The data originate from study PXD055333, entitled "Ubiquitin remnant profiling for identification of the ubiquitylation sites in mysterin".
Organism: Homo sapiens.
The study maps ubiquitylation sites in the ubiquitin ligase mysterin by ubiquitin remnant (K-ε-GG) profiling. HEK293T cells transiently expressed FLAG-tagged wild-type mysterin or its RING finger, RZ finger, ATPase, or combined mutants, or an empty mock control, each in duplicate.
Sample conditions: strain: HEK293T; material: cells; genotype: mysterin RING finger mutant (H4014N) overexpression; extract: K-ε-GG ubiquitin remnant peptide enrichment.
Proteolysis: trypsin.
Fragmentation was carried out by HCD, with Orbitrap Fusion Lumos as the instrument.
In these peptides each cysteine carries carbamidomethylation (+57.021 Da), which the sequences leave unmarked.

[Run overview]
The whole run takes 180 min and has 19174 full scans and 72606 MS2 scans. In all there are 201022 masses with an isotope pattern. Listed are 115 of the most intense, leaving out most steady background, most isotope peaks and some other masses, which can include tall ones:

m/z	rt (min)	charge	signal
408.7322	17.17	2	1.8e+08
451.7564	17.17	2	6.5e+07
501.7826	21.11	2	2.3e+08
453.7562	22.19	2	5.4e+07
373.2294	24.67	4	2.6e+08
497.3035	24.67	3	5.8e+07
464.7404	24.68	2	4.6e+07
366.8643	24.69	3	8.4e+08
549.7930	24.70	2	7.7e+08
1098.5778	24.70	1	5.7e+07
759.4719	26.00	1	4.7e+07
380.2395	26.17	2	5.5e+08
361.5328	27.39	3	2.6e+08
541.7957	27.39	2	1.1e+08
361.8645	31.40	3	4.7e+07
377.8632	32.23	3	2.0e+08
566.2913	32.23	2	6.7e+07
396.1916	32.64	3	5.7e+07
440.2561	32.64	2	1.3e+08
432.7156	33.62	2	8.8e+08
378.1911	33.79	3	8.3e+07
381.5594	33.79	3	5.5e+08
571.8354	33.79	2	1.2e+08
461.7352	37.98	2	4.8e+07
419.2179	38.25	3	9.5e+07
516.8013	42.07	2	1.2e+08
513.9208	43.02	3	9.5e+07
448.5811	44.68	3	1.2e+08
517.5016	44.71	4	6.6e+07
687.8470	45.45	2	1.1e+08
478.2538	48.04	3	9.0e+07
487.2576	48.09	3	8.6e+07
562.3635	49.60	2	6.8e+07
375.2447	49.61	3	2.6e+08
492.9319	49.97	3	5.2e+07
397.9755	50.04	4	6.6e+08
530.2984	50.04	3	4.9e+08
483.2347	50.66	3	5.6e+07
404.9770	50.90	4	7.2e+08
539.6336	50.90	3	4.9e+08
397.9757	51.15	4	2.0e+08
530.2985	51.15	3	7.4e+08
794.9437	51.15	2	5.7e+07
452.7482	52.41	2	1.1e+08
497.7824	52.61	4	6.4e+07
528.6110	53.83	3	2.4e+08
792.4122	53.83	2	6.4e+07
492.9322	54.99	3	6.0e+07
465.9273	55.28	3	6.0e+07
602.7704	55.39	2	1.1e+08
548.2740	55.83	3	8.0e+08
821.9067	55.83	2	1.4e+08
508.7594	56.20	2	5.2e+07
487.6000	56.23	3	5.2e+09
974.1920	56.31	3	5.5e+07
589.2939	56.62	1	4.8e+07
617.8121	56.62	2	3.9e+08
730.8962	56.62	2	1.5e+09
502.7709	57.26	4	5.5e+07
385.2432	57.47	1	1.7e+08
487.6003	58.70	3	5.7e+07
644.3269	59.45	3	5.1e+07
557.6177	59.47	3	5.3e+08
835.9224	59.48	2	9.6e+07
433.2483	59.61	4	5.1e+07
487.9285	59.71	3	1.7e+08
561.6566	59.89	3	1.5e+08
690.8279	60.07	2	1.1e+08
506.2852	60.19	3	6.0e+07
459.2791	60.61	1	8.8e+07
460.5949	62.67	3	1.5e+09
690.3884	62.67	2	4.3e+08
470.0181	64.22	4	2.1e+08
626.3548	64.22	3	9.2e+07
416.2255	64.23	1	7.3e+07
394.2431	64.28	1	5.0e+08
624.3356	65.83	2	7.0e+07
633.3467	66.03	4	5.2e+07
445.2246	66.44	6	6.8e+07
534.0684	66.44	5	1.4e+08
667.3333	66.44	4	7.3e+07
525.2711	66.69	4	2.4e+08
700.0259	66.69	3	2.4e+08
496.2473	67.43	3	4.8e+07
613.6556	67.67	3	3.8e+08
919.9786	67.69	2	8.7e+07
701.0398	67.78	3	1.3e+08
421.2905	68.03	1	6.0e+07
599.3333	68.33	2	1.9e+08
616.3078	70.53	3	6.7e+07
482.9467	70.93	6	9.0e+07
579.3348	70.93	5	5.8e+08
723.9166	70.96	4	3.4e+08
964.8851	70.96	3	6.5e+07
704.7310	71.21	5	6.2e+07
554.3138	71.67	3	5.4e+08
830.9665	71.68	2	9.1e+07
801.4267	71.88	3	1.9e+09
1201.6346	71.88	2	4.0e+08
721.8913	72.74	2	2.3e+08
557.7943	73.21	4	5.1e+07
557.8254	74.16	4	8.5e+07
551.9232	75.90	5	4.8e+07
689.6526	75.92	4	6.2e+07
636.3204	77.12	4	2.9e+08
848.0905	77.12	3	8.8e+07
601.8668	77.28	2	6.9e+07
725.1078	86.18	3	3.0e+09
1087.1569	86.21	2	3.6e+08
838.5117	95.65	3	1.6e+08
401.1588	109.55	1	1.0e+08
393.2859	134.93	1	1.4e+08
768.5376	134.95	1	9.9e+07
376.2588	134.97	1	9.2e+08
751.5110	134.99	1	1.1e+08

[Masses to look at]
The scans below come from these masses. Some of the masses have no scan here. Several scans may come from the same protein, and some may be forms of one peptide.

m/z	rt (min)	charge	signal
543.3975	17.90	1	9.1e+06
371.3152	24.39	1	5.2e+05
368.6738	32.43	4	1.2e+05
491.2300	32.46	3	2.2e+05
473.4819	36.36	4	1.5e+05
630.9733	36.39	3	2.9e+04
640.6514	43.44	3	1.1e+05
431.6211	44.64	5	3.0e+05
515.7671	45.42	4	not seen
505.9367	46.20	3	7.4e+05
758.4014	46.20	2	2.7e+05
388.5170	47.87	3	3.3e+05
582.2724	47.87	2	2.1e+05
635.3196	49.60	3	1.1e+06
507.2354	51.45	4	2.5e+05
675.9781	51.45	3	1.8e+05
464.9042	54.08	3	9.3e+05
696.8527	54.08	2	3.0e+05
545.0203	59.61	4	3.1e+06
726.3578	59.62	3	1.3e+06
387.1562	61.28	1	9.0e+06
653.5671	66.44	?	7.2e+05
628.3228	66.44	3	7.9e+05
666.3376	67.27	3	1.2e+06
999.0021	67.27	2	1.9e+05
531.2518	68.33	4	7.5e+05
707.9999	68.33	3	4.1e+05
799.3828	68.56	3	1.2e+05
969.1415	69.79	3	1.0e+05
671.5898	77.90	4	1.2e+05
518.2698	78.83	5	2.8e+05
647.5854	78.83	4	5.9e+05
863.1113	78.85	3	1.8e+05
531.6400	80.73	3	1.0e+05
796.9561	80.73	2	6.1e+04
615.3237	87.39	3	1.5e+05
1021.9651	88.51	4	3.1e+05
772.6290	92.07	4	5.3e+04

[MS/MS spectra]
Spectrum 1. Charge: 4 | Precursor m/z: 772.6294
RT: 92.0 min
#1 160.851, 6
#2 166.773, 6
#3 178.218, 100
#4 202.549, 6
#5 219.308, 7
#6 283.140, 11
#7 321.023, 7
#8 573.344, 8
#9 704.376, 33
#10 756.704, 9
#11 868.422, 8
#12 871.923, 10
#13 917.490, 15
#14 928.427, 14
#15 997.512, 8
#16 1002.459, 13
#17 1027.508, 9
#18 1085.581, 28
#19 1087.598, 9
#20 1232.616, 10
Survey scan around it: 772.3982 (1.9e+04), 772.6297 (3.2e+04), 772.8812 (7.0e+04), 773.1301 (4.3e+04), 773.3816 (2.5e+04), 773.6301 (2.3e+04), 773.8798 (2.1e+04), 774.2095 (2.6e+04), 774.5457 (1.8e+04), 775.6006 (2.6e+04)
What each peak is: y5 573.344; y6 704.376; y8 917.490; y10 1085.581; b15++ 928.427; PAN internal 283.140
Best match: GHNCPK(gg)PVLNFYEANFPANVMDVIAR, 60%
Protein: Probable ATP-dependent RNA helicase DDX5 (DDX5, P17844), if the peptide is right

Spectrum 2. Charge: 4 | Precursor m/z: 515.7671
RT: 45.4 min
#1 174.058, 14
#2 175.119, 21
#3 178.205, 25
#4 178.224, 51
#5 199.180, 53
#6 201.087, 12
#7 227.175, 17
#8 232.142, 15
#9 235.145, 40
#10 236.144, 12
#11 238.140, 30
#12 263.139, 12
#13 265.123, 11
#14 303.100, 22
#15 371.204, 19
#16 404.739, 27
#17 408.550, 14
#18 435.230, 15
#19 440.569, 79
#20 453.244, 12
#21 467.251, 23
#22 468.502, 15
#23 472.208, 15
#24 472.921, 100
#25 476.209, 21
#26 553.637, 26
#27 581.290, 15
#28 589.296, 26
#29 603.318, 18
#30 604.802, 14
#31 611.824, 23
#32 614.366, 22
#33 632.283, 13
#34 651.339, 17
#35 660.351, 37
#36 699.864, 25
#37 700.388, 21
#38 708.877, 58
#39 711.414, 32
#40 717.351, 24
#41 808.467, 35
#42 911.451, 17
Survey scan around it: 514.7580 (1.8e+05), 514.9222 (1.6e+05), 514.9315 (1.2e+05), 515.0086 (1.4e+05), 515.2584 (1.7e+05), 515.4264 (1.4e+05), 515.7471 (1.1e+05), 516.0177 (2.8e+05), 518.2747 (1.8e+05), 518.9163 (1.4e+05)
What each peak is: y1 175.119; y4++ 238.140; y11++ 611.824; y12++ 660.351; y12+++ 440.569; y13++ 708.877; y13+++ 472.921; y14+++ 553.637; b1 174.058; b2 303.100; y12-H2O++ 651.339; y13-H2O++ 699.864
Best match: (ac)-MEVK(gg)PPPGRPQPDSGRR, 99%
Protein: Heterogeneous nuclear ribonucleoprotein A3 (HNRNPA3, P51991)

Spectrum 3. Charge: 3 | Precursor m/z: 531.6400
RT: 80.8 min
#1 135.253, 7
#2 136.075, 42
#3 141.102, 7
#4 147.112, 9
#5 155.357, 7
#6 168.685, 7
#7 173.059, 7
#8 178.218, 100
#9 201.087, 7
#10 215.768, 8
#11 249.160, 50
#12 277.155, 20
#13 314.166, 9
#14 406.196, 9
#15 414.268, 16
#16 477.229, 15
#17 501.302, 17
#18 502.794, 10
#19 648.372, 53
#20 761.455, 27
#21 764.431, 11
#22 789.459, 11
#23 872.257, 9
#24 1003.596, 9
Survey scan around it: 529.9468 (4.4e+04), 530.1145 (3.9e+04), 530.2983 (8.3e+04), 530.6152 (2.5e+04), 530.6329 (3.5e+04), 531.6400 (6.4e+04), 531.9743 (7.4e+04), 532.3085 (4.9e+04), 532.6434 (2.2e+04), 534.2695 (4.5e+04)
What each peak is: y1 147.112; y4 414.268; y5 501.302; y6 648.372; y7 761.455; y8 1003.596; b2 277.155; b3 406.196; b4 477.229; a2 249.160; EA internal 201.087; Imm-Y 136.075
Best match: YLEAIK(gg)IFSGPLK, 99%
Protein: Zinc phosphodiesterase ELAC protein 2 (ELAC2, Q9BQ52)

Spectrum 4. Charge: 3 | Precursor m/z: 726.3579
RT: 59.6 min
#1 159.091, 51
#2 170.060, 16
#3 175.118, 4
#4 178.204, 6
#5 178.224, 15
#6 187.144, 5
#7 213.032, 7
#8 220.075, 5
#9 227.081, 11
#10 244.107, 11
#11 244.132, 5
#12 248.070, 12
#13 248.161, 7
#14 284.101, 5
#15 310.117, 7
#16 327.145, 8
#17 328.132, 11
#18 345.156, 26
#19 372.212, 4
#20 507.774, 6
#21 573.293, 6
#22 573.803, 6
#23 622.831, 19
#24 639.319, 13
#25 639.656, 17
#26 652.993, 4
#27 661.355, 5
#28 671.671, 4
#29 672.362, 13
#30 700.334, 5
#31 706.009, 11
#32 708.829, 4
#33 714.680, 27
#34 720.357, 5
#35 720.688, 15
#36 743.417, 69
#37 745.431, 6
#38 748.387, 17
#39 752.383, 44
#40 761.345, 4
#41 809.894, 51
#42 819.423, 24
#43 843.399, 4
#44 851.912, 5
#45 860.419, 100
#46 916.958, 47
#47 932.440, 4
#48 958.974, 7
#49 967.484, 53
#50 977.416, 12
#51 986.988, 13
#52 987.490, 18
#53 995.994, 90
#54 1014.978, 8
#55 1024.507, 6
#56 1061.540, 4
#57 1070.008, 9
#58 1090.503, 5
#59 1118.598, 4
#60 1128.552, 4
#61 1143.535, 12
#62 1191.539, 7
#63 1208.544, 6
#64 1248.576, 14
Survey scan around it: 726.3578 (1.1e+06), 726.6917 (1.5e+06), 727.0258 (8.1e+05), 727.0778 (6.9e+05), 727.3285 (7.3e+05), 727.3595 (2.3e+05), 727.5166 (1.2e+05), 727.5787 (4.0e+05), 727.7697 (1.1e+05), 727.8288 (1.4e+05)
What each peak is: y1 175.118; y5 743.417; y5++ 372.212; y7++ 507.774; y8++ 573.293; y9++ 622.831; y10++ 672.362; y11++ 752.383; y12++ 809.894; y13++ 860.419; y14++ 916.958; y15++ 967.484; y16++ 995.994; b2 244.107; b3 345.156; y8-NH3 1128.552; y13-NH3++ 851.912; y15-NH3++ 958.974; y16-H2O++ 986.988; y16-NH3++ 987.490; b3-H2O 327.145; b12-H2O++ 708.829; precursor-H2O+++ 720.357; precursor-NH3+++ 720.688; Imm-W 159.091
Best match: WGTLTDCVVMRDPQTK(gg)R, 99%
Protein: Heterogeneous nuclear ribonucleoprotein A3 (HNRNPA3, P51991)

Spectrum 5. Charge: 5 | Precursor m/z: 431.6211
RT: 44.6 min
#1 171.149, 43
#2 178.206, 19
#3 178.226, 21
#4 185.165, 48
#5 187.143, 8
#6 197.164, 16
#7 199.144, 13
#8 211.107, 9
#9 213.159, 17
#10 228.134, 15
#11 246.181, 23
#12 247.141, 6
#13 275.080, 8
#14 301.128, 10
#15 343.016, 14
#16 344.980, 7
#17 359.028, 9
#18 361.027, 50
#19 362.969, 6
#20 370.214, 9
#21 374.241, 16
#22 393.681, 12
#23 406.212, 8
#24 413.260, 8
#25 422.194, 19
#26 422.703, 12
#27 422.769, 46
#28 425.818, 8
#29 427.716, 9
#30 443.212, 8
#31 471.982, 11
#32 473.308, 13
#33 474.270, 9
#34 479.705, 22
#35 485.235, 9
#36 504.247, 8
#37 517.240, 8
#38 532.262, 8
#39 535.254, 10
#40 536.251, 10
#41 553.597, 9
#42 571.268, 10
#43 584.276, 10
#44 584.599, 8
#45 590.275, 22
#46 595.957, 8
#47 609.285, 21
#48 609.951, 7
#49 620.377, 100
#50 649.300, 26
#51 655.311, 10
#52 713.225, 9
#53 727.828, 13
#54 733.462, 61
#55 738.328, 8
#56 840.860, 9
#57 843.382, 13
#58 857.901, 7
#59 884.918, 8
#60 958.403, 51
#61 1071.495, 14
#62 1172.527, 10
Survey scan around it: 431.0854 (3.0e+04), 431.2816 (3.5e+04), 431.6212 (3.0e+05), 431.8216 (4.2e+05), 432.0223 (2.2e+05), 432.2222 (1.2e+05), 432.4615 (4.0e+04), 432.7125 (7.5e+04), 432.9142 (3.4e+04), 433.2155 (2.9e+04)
What each peak is: y2 246.181; y4 535.254; y5 649.300; y6++ 393.681; y7 843.382; y7++ 422.194; y8 958.403; y8++ 479.705; y9 1071.495; y9++ 536.251; y10 1172.527; y11++ 655.311; y13++ 857.901; b2 213.159; y4-H2O 517.240; y12-H2O++ 727.828; a2 185.165
Best match: IVVQK(gg)YHTIN(deam)GHNCEVK, 75%
Protein: Heterogeneous nuclear ribonucleoprotein A3 (HNRNPA3, P51991), if the peptide is right

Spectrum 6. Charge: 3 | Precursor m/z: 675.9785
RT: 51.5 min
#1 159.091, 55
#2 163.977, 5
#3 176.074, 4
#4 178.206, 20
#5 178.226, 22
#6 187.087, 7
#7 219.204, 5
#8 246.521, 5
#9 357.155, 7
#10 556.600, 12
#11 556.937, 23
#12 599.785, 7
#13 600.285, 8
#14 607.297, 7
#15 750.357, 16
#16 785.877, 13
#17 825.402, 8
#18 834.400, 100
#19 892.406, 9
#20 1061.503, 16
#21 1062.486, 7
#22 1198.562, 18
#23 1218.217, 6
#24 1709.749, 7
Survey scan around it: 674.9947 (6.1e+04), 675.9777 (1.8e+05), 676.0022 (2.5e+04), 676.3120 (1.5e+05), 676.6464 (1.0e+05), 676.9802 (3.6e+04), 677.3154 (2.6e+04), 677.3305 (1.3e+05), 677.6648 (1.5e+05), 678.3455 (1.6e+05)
What each peak is: y8 1061.503; y9 1198.562; y9++ 599.785; y12++ 750.357; y13++ 785.877; y14++ 834.400; y14-H2O++ 825.402; Imm-W 159.091; y9++ isotope 600.285
Best match: DGWPAMGIHGDK(gg)SQQER, 90%
Protein: Probable ATP-dependent RNA helicase DDX5 (DDX5, P17844)

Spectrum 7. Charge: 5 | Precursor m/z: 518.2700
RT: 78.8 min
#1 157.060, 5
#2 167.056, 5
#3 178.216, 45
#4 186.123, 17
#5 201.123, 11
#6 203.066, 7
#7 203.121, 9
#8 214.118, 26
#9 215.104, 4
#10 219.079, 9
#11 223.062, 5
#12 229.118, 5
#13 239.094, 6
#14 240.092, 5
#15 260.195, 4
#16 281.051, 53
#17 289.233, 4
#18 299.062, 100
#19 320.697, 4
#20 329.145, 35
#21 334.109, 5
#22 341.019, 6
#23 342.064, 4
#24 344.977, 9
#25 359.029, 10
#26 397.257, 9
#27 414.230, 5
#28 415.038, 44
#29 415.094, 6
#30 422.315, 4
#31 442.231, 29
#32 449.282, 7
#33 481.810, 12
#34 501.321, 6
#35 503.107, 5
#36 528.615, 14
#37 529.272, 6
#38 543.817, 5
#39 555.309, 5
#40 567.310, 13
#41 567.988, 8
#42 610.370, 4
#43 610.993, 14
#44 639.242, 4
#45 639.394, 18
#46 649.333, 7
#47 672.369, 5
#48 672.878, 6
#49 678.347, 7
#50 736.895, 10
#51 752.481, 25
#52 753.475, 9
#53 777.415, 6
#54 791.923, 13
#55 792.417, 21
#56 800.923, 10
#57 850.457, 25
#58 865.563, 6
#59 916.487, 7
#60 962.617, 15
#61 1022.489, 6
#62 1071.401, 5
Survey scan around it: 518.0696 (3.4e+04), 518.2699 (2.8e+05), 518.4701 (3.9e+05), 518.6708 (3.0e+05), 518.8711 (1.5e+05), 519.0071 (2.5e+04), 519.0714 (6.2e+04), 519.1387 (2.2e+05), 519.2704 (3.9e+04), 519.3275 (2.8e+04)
What each peak is: y2 260.195; y3 397.257; y4 639.394; y5 752.481; y6 865.563; y7 962.617; y7++ 481.810; y10++ 672.369; y11++ 736.895; y12++ 800.923; y13++ 850.457; y13+++ 567.310; y14+++ 610.993; y15+++ 649.333; y16+++ 678.347; b2 214.118; b3 329.145; b4 442.231; b5 555.309; y12-H2O++ 791.923; y12-NH3++ 792.417; a2 186.123; LS internal 201.123; SD internal 203.066; VD internal 215.104; DL internal 229.118; SDM internal 334.109
Best match: NVDLLSDMVQEHDEPILK(gg)HLK, 99%
Protein: Nucleosome assembly protein 1-like 1 (NAP1L1, P55209)

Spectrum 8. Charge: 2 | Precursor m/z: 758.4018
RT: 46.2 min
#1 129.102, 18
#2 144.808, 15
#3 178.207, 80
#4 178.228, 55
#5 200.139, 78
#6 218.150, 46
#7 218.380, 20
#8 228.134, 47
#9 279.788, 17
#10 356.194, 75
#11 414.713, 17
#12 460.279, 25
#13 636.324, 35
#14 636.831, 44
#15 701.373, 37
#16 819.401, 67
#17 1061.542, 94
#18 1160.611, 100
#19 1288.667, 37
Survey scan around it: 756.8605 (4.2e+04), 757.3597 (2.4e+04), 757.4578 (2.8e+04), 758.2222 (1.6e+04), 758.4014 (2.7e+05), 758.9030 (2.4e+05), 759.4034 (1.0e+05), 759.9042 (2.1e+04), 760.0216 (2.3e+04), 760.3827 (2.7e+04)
What each peak is: y2 218.150; y4 460.279; y7 819.401; y8 1061.542; y9 1160.611; y10 1288.667; y11++ 701.373; b2 228.134; b3 356.194; y1-H2O 129.102; y10-NH3++ 636.324; a2 200.139; y10-NH3++ isotope 636.831
Best match: NLQVK(gg)CAQIEAK, 99%
Protein: Nucleosome assembly protein 1-like 1 (NAP1L1, P55209)

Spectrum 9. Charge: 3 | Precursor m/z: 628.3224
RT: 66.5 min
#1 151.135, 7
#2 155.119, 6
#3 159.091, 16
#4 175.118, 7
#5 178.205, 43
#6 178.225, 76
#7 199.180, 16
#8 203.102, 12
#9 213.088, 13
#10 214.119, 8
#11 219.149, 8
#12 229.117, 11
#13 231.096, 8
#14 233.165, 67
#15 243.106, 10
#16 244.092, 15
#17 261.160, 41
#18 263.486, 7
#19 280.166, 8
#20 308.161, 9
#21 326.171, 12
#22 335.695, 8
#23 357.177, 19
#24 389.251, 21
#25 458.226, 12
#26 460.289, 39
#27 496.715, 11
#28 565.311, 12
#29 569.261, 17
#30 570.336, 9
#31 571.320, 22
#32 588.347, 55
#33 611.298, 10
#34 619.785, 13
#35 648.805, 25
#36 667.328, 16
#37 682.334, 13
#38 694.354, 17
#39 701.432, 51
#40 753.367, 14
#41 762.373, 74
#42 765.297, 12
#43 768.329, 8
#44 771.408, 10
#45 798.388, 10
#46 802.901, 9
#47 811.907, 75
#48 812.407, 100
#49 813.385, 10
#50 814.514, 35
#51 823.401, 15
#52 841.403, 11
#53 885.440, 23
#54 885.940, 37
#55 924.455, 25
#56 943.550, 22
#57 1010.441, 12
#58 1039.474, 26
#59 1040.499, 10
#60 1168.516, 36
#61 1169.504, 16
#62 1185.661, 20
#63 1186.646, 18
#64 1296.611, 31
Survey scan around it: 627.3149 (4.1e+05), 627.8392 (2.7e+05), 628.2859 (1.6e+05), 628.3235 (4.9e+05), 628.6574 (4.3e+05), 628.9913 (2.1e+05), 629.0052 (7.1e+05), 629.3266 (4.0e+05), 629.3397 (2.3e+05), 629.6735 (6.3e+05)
What each peak is: y1 175.118; y4 565.311; y5 694.354; y6 823.401; y7 924.455; y8 1039.474; y9 1168.516; y10 1296.611; y10++ 648.805; y13++ 762.373; y14++ 811.907; y15++ 885.440; b2 261.160; b14++ 798.388; y13-H2O++ 753.367; y14-H2O++ 802.901; a2 233.165; VGG internal 214.119; y14++ isotope 812.407; y15++ isotope 885.940
Best match: IFVGGIKEDTEEYNLR, 99%
Protein: Heterogeneous nuclear ribonucleoprotein A3 (HNRNPA3, P51991)

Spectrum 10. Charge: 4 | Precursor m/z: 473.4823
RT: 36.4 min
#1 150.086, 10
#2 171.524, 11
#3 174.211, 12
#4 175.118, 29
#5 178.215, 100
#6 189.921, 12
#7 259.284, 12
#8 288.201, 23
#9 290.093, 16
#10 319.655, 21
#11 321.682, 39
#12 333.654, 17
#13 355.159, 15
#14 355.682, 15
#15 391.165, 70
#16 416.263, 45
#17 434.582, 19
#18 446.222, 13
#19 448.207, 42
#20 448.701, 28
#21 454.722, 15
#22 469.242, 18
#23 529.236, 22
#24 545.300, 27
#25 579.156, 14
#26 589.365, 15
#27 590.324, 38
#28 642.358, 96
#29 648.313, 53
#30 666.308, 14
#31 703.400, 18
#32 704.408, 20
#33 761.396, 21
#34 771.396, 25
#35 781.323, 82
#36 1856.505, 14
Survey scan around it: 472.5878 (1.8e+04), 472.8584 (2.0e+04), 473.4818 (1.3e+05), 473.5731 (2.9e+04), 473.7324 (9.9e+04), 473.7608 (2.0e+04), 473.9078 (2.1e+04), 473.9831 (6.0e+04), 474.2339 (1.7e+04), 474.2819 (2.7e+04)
What each peak is: y1 175.118; y2 288.201; y3 416.263; y4 545.300; y5 642.358; y5++ 321.682; y6 771.396; b5 529.236; b6 666.308; b6++ 333.654; b7 781.323; b7++ 391.165; PEQ internal 355.159; PK(gg)E internal 469.242
Best match: RGEEGHDPK(gg)EPEQLR, 99%
Protein: Heterogeneous nuclear ribonucleoprotein A3 (HNRNPA3, P51991)

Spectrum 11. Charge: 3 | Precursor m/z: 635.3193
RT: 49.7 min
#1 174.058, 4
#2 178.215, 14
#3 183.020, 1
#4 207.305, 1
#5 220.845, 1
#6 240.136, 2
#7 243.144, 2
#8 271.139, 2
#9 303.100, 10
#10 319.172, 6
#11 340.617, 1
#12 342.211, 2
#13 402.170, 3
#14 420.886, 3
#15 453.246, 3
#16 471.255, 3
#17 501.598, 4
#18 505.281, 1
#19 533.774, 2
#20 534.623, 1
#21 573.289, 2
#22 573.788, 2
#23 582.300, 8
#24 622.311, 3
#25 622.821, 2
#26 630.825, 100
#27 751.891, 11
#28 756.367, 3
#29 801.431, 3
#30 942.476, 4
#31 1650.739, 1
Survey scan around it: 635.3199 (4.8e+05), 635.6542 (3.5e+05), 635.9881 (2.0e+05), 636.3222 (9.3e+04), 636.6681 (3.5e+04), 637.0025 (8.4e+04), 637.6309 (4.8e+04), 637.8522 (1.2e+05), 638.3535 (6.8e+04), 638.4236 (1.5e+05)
Against scan 2, this peptide measures about 156.10 Da lighter. Recurring here: scan 2's b1 and b2. Moved by the same mass, divided by the ion's charge: scan 2's y11++ to 533.774 (y10++ here), y12++ to 582.300 (y11++ here), y13++ to 630.825 (y12++ here), y14+++ to 501.598 (y13+++ here).
What each peak is: y3 319.172; y7 756.367; y10++ 533.774; y11++ 582.300; y12++ 630.825; y13++ 751.891; y13+++ 501.598; y14++ 801.431; y14+++ 534.623; b1 174.058; b2 303.100; b3 402.170; y11-H2O++ 573.289; y11-NH3++ 573.788; y12-NH3++ 622.311; VK(gg) internal 342.211; EVK(gg)-H2O internal 453.246; EVK(gg) internal 471.255
Best match: (ac)-MEVK(gg)PPPGRPQPDSGR, 99%
Protein: Heterogeneous nuclear ribonucleoprotein A3 (HNRNPA3, P51991)

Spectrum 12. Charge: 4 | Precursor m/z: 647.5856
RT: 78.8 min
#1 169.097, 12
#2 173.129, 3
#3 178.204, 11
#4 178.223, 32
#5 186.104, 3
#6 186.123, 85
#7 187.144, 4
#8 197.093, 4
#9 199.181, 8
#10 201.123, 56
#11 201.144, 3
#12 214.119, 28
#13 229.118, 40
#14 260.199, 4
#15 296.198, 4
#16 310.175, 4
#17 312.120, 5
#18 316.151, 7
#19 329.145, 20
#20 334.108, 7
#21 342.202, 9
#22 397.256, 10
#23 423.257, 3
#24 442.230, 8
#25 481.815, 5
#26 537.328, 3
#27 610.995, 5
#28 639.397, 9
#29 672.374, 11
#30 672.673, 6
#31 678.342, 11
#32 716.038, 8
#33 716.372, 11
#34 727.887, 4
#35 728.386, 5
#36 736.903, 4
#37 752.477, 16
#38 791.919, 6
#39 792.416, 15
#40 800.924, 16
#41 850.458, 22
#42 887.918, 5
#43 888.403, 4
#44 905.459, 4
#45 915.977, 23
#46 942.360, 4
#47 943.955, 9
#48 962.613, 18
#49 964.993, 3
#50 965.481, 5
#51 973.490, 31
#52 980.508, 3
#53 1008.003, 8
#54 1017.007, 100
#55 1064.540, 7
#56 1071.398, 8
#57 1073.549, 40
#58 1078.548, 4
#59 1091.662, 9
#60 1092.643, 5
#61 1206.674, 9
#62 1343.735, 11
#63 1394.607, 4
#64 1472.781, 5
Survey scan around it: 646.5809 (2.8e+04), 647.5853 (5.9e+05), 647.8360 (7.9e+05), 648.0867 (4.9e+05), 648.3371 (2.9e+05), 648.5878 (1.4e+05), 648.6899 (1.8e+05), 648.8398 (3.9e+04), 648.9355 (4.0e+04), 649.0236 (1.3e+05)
The same neutral mass as scan 7, at another charge and at about the same time. The peaks in common include that scan's y7, y7++, y10++, y11++, y12++, y13++, y14+++ and y16+++.
What each peak is: y2 260.199; y3 397.256; y4 639.397; y5 752.477; y7 962.613; y7++ 481.815; y8 1091.662; y9 1206.674; y10 1343.735; y10++ 672.374; y11 1472.781; y11++ 736.903; y12++ 800.924; y13++ 850.458; y14++ 915.977; y14+++ 610.995; y15++ 973.490; y16++ 1017.007; y16+++ 678.342; y17++ 1073.549; y17+++ 716.038; b2 214.119; b3 329.145; b4 442.230; b8 888.403; y8-H2O++ 537.328; y11-H2O++ 727.887; y11-NH3++ 728.386; y12-H2O++ 791.919; y12-NH3++ 792.416; y15-NH3++ 964.993; y16-H2O++ 1008.003; y17-H2O++ 1064.540; b2-NH3 197.093; b3-NH3 312.120; a2 186.123; LS-CO internal 173.129; LS internal 201.123; DL internal 229.118; LSD internal 316.151; SDM internal 334.108; DLL internal 342.202; y17+++ isotope 716.372
Best match: NVDLLSDMVQEHDEPILK(gg)HLK, 99%
Protein: Nucleosome assembly protein 1-like 1 (NAP1L1, P55209)

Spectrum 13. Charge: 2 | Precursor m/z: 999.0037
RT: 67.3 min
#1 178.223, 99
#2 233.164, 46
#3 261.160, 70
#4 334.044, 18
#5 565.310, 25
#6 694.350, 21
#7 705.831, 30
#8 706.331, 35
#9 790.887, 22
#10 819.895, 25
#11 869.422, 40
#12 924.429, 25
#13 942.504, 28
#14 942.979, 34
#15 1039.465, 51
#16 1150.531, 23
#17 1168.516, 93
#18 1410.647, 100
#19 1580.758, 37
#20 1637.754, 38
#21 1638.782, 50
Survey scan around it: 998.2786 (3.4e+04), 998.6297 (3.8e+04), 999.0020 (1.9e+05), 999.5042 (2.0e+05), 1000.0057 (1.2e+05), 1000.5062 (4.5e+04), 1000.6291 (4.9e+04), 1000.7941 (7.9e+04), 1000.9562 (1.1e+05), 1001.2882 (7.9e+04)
Against scan 9, this peptide measures about 114.05 Da heavier. Shared peaks include that scan's b2, y4, y5, y8 and y9. Moved by the same mass, divided by the ion's charge: that scan's y10 to 1410.647, y10++ to 705.831.
What each peak is: y4 565.310; y5 694.350; y7 924.429; y8 1039.465; y9 1168.516; y10 1410.647; y10++ 705.831; y12 1580.758; y12++ 790.887; y13 1637.754; b2 261.160; a2 233.164; y10++ isotope 706.331
Best match: IFVGGIK(gg)EDTEEYNLR, 99%
Protein: Heterogeneous nuclear ribonucleoprotein A3 (HNRNPA3, P51991)

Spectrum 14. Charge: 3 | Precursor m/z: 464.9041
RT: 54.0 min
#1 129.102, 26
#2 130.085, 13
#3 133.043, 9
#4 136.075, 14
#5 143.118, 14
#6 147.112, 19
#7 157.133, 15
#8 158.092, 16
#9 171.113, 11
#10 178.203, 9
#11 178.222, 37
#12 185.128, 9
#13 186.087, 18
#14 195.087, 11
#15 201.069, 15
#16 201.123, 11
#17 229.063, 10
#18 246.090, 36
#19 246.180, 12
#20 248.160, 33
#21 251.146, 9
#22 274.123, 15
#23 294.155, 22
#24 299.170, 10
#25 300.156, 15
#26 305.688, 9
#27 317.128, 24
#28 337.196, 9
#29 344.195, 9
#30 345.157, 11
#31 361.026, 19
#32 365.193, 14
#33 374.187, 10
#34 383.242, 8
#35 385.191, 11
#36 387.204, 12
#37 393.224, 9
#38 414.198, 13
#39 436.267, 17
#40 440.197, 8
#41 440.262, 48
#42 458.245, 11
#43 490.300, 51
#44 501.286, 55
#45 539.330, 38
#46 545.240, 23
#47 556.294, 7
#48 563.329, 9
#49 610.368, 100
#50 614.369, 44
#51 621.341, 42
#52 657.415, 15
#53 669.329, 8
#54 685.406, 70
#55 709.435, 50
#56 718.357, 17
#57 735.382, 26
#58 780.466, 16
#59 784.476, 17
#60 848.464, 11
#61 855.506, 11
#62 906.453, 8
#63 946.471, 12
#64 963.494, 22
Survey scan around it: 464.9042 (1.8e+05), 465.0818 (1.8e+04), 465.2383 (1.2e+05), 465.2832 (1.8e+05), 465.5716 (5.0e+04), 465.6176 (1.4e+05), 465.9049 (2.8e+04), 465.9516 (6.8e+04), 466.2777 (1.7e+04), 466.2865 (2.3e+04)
What each peak is: y1 147.112; y2 248.160; y3 490.300; y4 621.341; y5 735.382; y6 848.464; y7 963.494; b2 246.090; b3 317.128; b5 545.240; y1-H2O 129.102; y1-NH3 130.085; y5-NH3 718.357; y7-NH3 946.471; b2-NH3 229.063; NAL internal 299.170; ALD internal 300.156; NALD internal 414.198
Best match: MNALDLNMK(gg)TK, 99%
Protein: Heme oxygenase 2 (HMOX2, P30519)
Likely co-fragmented peptide: KVLCLAVAVGHVK (3+, m/z 465.28): y2 246.180; y3 383.242; y4 440.262; b4 501.286; y5 539.330; y6 610.368; b5 614.369; b6 685.406; y7 709.435; b7 784.476

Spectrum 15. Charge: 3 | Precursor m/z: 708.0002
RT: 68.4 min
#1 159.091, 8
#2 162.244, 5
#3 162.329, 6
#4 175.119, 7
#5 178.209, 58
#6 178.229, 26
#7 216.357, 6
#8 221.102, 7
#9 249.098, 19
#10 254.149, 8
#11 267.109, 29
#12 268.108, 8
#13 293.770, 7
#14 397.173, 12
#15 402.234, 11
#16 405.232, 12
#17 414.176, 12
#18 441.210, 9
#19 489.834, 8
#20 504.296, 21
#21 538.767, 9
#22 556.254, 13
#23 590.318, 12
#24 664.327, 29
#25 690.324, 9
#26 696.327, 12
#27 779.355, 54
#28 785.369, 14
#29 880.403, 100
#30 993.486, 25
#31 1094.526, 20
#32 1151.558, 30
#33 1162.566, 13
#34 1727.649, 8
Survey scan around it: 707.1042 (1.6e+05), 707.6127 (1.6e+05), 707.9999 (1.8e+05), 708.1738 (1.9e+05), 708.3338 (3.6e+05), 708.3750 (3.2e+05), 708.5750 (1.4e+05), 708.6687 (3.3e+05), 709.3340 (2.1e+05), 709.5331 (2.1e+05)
What each peak is: y1 175.119; y3 405.232; y4 504.296; y5 664.327; y6 779.355; y7 880.403; y8 993.486; y9 1094.526; y10 1151.558; b2 267.109; b3 414.176; y9-H2O++ 538.767; b2-H2O 249.098; b8-H2O++ 556.254; Imm-W 159.091
Best match: EHFEK(gg)WGTLTDCVVMR, 99%
Protein: Heterogeneous nuclear ribonucleoprotein A3 (HNRNPA3, P51991)

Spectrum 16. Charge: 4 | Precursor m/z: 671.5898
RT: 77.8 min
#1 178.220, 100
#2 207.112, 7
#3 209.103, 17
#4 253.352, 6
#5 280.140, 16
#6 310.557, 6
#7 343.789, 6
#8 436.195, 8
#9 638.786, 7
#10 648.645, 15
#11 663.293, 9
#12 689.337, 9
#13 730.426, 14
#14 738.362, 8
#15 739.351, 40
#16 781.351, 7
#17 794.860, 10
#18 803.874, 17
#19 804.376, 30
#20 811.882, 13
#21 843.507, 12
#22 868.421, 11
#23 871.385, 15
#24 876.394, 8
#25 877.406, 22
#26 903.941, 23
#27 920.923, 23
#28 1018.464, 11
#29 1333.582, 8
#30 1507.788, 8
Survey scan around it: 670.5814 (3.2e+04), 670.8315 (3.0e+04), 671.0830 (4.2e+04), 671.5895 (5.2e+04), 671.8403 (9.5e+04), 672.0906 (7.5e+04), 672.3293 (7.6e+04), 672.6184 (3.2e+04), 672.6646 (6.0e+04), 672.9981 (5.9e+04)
What each peak is: y12++ 739.351; y13++ 803.874; y14++ 877.406; y15++ 920.923; b6 730.426; b7 843.507; y13-H2O++ 794.860; y13++ isotope 804.376
Best match: K(gg)LFIGGLSFETTDDSLREHFEK, 90%
Protein: Heterogeneous nuclear ribonucleoprotein A3 (HNRNPA3, P51991)

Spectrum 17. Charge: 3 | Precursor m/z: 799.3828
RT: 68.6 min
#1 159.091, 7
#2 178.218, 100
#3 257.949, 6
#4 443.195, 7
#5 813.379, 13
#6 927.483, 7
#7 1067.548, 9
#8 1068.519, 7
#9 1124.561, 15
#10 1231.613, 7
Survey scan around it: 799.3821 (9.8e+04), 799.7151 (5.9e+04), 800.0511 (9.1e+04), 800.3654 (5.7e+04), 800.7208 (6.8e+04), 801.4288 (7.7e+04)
What each peak is: y11 1067.548; y12 1124.561; b6 813.379; Imm-W 159.091
Best match: K(gg)QQGEQICWGGSSSVMSLATK, 60%
Protein: HAUS augmin-like complex subunit 7 (HAUS7, Q99871), if the peptide is right

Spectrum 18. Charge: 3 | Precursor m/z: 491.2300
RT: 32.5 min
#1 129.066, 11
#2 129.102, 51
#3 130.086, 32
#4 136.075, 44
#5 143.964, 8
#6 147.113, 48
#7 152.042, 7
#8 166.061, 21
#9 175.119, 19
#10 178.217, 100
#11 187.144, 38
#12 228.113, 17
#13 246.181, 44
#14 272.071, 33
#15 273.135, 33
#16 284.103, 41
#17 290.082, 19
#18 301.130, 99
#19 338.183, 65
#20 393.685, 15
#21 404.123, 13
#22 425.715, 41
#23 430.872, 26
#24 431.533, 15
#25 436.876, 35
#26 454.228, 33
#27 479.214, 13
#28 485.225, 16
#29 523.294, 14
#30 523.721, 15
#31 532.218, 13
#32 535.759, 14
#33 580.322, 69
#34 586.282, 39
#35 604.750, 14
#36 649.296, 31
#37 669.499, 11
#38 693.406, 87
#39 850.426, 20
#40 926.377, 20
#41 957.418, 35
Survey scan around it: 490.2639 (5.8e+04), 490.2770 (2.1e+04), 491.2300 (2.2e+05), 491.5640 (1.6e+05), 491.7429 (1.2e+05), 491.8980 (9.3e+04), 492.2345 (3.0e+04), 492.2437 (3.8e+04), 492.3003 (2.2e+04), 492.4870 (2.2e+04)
What each peak is: y1 147.113; y2 246.181; y5 649.296; y6++ 393.685; y8 957.418; y8++ 479.214; y9++ 535.759; y10++ 586.282; y11+++ 436.876; b2 301.130; y1-H2O 129.102; y1-NH3 130.086; b10-H2O++ 604.750; a2 273.135; precursor-H2O+++ 485.225; NCE internal 404.123; Imm-Y 136.075
Best match: YHTINGHNCEVK, 99%
Protein: Heterogeneous nuclear ribonucleoprotein A3 (HNRNPA3, P51991)

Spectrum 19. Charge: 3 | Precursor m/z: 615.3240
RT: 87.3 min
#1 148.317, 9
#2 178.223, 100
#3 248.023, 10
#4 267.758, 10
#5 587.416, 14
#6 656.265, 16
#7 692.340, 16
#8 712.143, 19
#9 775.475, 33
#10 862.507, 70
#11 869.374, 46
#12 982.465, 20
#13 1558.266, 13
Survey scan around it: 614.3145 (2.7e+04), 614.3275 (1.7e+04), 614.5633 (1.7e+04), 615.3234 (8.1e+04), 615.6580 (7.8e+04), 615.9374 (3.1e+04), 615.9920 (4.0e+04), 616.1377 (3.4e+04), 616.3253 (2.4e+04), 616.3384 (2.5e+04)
What each peak is: y5 587.416; y7 775.475; y8 862.507; b5 656.265; b8 869.374; b9 982.465
Best match: MHWSNVGGLSGMILTLK, 90%
Protein: Zinc phosphodiesterase ELAC protein 2 (ELAC2, Q9BQ52)

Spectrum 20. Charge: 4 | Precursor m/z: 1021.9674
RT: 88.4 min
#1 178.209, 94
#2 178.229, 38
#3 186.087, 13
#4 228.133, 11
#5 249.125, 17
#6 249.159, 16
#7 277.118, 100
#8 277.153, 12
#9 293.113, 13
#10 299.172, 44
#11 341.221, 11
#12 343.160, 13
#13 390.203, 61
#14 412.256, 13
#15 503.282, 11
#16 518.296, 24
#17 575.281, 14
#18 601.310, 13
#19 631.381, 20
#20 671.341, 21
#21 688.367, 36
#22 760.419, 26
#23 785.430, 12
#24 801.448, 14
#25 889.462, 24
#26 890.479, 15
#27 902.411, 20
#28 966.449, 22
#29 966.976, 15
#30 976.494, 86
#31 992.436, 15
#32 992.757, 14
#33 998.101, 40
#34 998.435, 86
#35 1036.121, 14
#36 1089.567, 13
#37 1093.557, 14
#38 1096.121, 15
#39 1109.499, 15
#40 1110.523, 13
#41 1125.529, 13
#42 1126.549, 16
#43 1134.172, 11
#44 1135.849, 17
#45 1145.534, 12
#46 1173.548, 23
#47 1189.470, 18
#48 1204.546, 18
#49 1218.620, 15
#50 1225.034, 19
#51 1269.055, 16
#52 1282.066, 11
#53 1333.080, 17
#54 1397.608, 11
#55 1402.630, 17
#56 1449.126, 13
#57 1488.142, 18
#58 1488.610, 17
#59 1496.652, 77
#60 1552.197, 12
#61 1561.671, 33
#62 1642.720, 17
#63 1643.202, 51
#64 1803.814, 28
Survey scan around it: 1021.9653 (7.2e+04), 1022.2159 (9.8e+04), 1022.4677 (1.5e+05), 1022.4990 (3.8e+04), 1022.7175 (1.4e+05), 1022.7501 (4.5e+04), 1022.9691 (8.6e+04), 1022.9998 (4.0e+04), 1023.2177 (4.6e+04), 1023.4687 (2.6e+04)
What each peak is: y3 518.296; y4 631.381; y5 760.419; y6 889.462; y7 976.494; y8 1089.567; y9 1218.620; y14 1803.814; y14++ 902.411; y15++ 966.449; y20++ 1333.080; y21++ 1397.608; y23++ 1496.652; y23+++ 998.101; y25++ 1642.720; b2 277.118; b3 390.203; b4 503.282; b6 688.367; b7 801.448; b9 1093.557; y9-NH3++ 601.310; y23-NH3++ 1488.142; b6-NH3 671.341; a2 249.125; NA internal 186.087; IN internal 228.133; IY-CO internal 249.159; IY internal 277.153; YE internal 293.113; INA internal 299.172; IIN internal 341.221; IINA internal 412.256; y23+++ isotope 998.435
Best match: FEIINAIYEPTEEECEWKPDEEDEISEELK(gg)EK, 99%
Protein: Nucleosome assembly protein 1-like 1 (NAP1L1, P55209)

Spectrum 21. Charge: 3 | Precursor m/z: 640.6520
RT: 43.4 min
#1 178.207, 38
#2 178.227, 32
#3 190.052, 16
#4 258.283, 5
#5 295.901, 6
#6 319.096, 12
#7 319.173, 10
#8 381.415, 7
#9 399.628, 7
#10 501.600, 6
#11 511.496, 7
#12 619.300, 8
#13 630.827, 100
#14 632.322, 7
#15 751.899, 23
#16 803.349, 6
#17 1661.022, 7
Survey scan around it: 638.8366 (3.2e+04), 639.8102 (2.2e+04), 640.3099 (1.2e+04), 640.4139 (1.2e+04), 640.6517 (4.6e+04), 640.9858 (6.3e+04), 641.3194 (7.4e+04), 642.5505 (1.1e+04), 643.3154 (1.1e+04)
Compared with scan 11, the neutral mass is about 16.00 Da heavier. Recurring here: that scan's y3, y12++, y13++ and y13+++. Moved by the same mass: that scan's b1 to 190.052, b2 to 319.096.
What each peak is: y3 319.173; y12++ 630.827; y13++ 751.899; y13+++ 501.600; b1 190.052; b2 319.096
Best match: (ac)-M(ox)EVK(gg)PPPGRPQPDSGR, 90%
Protein: Heterogeneous nuclear ribonucleoprotein A3 (HNRNPA3, P51991)

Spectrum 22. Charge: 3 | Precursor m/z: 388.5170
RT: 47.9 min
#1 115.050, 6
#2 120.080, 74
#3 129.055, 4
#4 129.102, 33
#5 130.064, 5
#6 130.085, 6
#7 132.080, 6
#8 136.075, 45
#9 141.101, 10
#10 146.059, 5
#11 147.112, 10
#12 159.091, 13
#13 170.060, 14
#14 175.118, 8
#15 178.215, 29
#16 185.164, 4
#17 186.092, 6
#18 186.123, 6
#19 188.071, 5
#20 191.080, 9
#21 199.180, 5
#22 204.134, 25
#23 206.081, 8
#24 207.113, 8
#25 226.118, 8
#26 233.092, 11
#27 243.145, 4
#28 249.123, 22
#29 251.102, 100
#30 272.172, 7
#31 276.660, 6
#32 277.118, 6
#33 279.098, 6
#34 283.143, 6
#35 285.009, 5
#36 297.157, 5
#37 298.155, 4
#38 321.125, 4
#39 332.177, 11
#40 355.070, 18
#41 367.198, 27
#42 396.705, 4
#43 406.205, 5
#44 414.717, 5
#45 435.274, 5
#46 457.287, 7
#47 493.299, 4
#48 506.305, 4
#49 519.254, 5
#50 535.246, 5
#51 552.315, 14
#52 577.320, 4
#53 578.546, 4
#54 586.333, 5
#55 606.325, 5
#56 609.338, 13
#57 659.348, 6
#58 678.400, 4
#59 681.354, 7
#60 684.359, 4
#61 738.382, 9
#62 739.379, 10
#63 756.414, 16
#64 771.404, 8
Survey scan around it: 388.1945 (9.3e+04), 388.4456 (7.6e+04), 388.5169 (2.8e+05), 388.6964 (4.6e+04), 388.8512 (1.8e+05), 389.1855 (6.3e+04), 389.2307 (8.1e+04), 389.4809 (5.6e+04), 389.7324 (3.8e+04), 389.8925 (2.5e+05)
What each peak is: y1 147.112; y2 204.134; y3 367.198; y4 609.338; y5 738.382; b2 279.098; y1-H2O 129.102; y1-NH3 130.085; y2-H2O 186.123; a2 251.102; FE-CO internal 249.123; FE internal 277.118; K(gg)Y internal 406.205; FEK(gg) internal 519.254; Imm-F 120.080; Imm-Y 136.075
Best match: DYFEK(gg)YGK, 99%
Protein: Heterogeneous nuclear ribonucleoprotein A3 (HNRNPA3, P51991)

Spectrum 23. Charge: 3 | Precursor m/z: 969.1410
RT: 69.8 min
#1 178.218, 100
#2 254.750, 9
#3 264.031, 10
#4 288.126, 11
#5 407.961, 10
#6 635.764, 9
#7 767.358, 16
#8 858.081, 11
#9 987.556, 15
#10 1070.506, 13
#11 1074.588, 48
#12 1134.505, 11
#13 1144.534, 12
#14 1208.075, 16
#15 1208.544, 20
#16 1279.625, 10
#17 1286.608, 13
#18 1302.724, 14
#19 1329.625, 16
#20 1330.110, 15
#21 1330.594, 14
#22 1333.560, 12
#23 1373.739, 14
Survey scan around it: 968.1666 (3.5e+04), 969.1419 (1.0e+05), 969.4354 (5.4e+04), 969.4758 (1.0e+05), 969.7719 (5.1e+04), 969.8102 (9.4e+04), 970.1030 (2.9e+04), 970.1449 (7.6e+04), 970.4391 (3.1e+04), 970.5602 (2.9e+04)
What each peak is: y7 987.556; y8 1074.588; y10 1302.724; y11 1373.739; b9 1134.505; b12 1333.560; y24-NH3++ 1329.625
Best match: TEYFAQHEQGAAAGAADISTLDQK(gg)LR, 60%
Protein: HAUS augmin-like complex subunit 7 (HAUS7, Q99871), if the peptide is right

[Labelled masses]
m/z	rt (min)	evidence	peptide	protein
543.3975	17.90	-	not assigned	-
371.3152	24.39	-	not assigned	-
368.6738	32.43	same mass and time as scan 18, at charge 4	YHTINGHNCEVK	HNRNPA3
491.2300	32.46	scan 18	YHTINGHNCEVK	HNRNPA3
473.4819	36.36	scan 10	RGEEGHDPK(gg)EPEQLR	HNRNPA3
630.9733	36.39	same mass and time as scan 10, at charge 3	RGEEGHDPK(gg)EPEQLR	HNRNPA3
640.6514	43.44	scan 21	(ac)-M(ox)EVK(gg)PPPGRPQPDSGR	HNRNPA3
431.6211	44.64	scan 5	IVVQK(gg)YHTIN(deam)GHNCEVK (uncertain)	HNRNPA3, if the peptide is right
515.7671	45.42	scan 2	(ac)-MEVK(gg)PPPGRPQPDSGRR	HNRNPA3
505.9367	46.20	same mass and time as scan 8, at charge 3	NLQVK(gg)CAQIEAK	NAP1L1
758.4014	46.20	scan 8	NLQVK(gg)CAQIEAK	NAP1L1
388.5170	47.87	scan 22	DYFEK(gg)YGK	HNRNPA3
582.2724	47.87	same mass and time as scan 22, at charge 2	DYFEK(gg)YGK	HNRNPA3
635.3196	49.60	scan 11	(ac)-MEVK(gg)PPPGRPQPDSGR	HNRNPA3
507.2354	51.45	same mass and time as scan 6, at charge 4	DGWPAMGIHGDK(gg)SQQER	DDX5
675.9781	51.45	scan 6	DGWPAMGIHGDK(gg)SQQER	DDX5
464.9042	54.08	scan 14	MNALDLNMK(gg)TK	HMOX2
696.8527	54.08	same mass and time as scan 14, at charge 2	MNALDLNMK(gg)TK	HMOX2
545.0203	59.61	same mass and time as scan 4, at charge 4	WGTLTDCVVMRDPQTK(gg)R	HNRNPA3
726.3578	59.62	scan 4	WGTLTDCVVMRDPQTK(gg)R	HNRNPA3
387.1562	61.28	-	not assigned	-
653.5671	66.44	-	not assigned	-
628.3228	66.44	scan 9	IFVGGIKEDTEEYNLR	HNRNPA3
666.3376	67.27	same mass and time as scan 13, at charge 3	IFVGGIK(gg)EDTEEYNLR	HNRNPA3
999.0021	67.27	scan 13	IFVGGIK(gg)EDTEEYNLR	HNRNPA3
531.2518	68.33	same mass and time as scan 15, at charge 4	EHFEK(gg)WGTLTDCVVMR	HNRNPA3
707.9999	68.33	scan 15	EHFEK(gg)WGTLTDCVVMR	HNRNPA3
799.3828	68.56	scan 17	K(gg)QQGEQICWGGSSSVMSLATK (uncertain)	HAUS7, if the peptide is right
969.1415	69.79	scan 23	TEYFAQHEQGAAAGAADISTLDQK(gg)LR (uncertain)	HAUS7, if the peptide is right
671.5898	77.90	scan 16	K(gg)LFIGGLSFETTDDSLREHFEK	HNRNPA3
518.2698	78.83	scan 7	NVDLLSDMVQEHDEPILK(gg)HLK	NAP1L1
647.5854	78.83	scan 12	NVDLLSDMVQEHDEPILK(gg)HLK	NAP1L1
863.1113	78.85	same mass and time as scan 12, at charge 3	NVDLLSDMVQEHDEPILK(gg)HLK	NAP1L1
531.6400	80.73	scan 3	YLEAIK(gg)IFSGPLK	ELAC2
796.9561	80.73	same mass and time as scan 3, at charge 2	YLEAIK(gg)IFSGPLK	ELAC2
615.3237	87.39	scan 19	MHWSNVGGLSGMILTLK	ELAC2
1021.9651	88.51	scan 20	FEIINAIYEPTEEECEWKPDEEDEISEELK(gg)EK	NAP1L1
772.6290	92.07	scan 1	GHNCPK(gg)PVLNFYEANFPANVMDVIAR (uncertain)	DDX5, if the peptide is right

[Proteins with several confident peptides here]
- Scans 2, 4, 9, 10, 11, 13, 15, 16, 18, 21 and 22: 9 peptides of Heterogeneous nuclear ribonucleoprotein A3 (HNRNPA3, P51991). These scans cover residues 1-17, 21-74, 128-151 and 188-199 of its 378 residues. Scan 5 may belong here too.
- Scans 3 and 19: 2 peptides of Zinc phosphodiesterase ELAC protein 2 (ELAC2, Q9BQ52). These scans cover residues 113-129 and 147-159 of its 826 residues.
- Scans 7, 8, 12 and 20: 3 peptides of Nucleosome assembly protein 1-like 1 (NAP1L1, P55209). These scans cover residues 83-94, 118-149 and 177-197 of its 391 residues.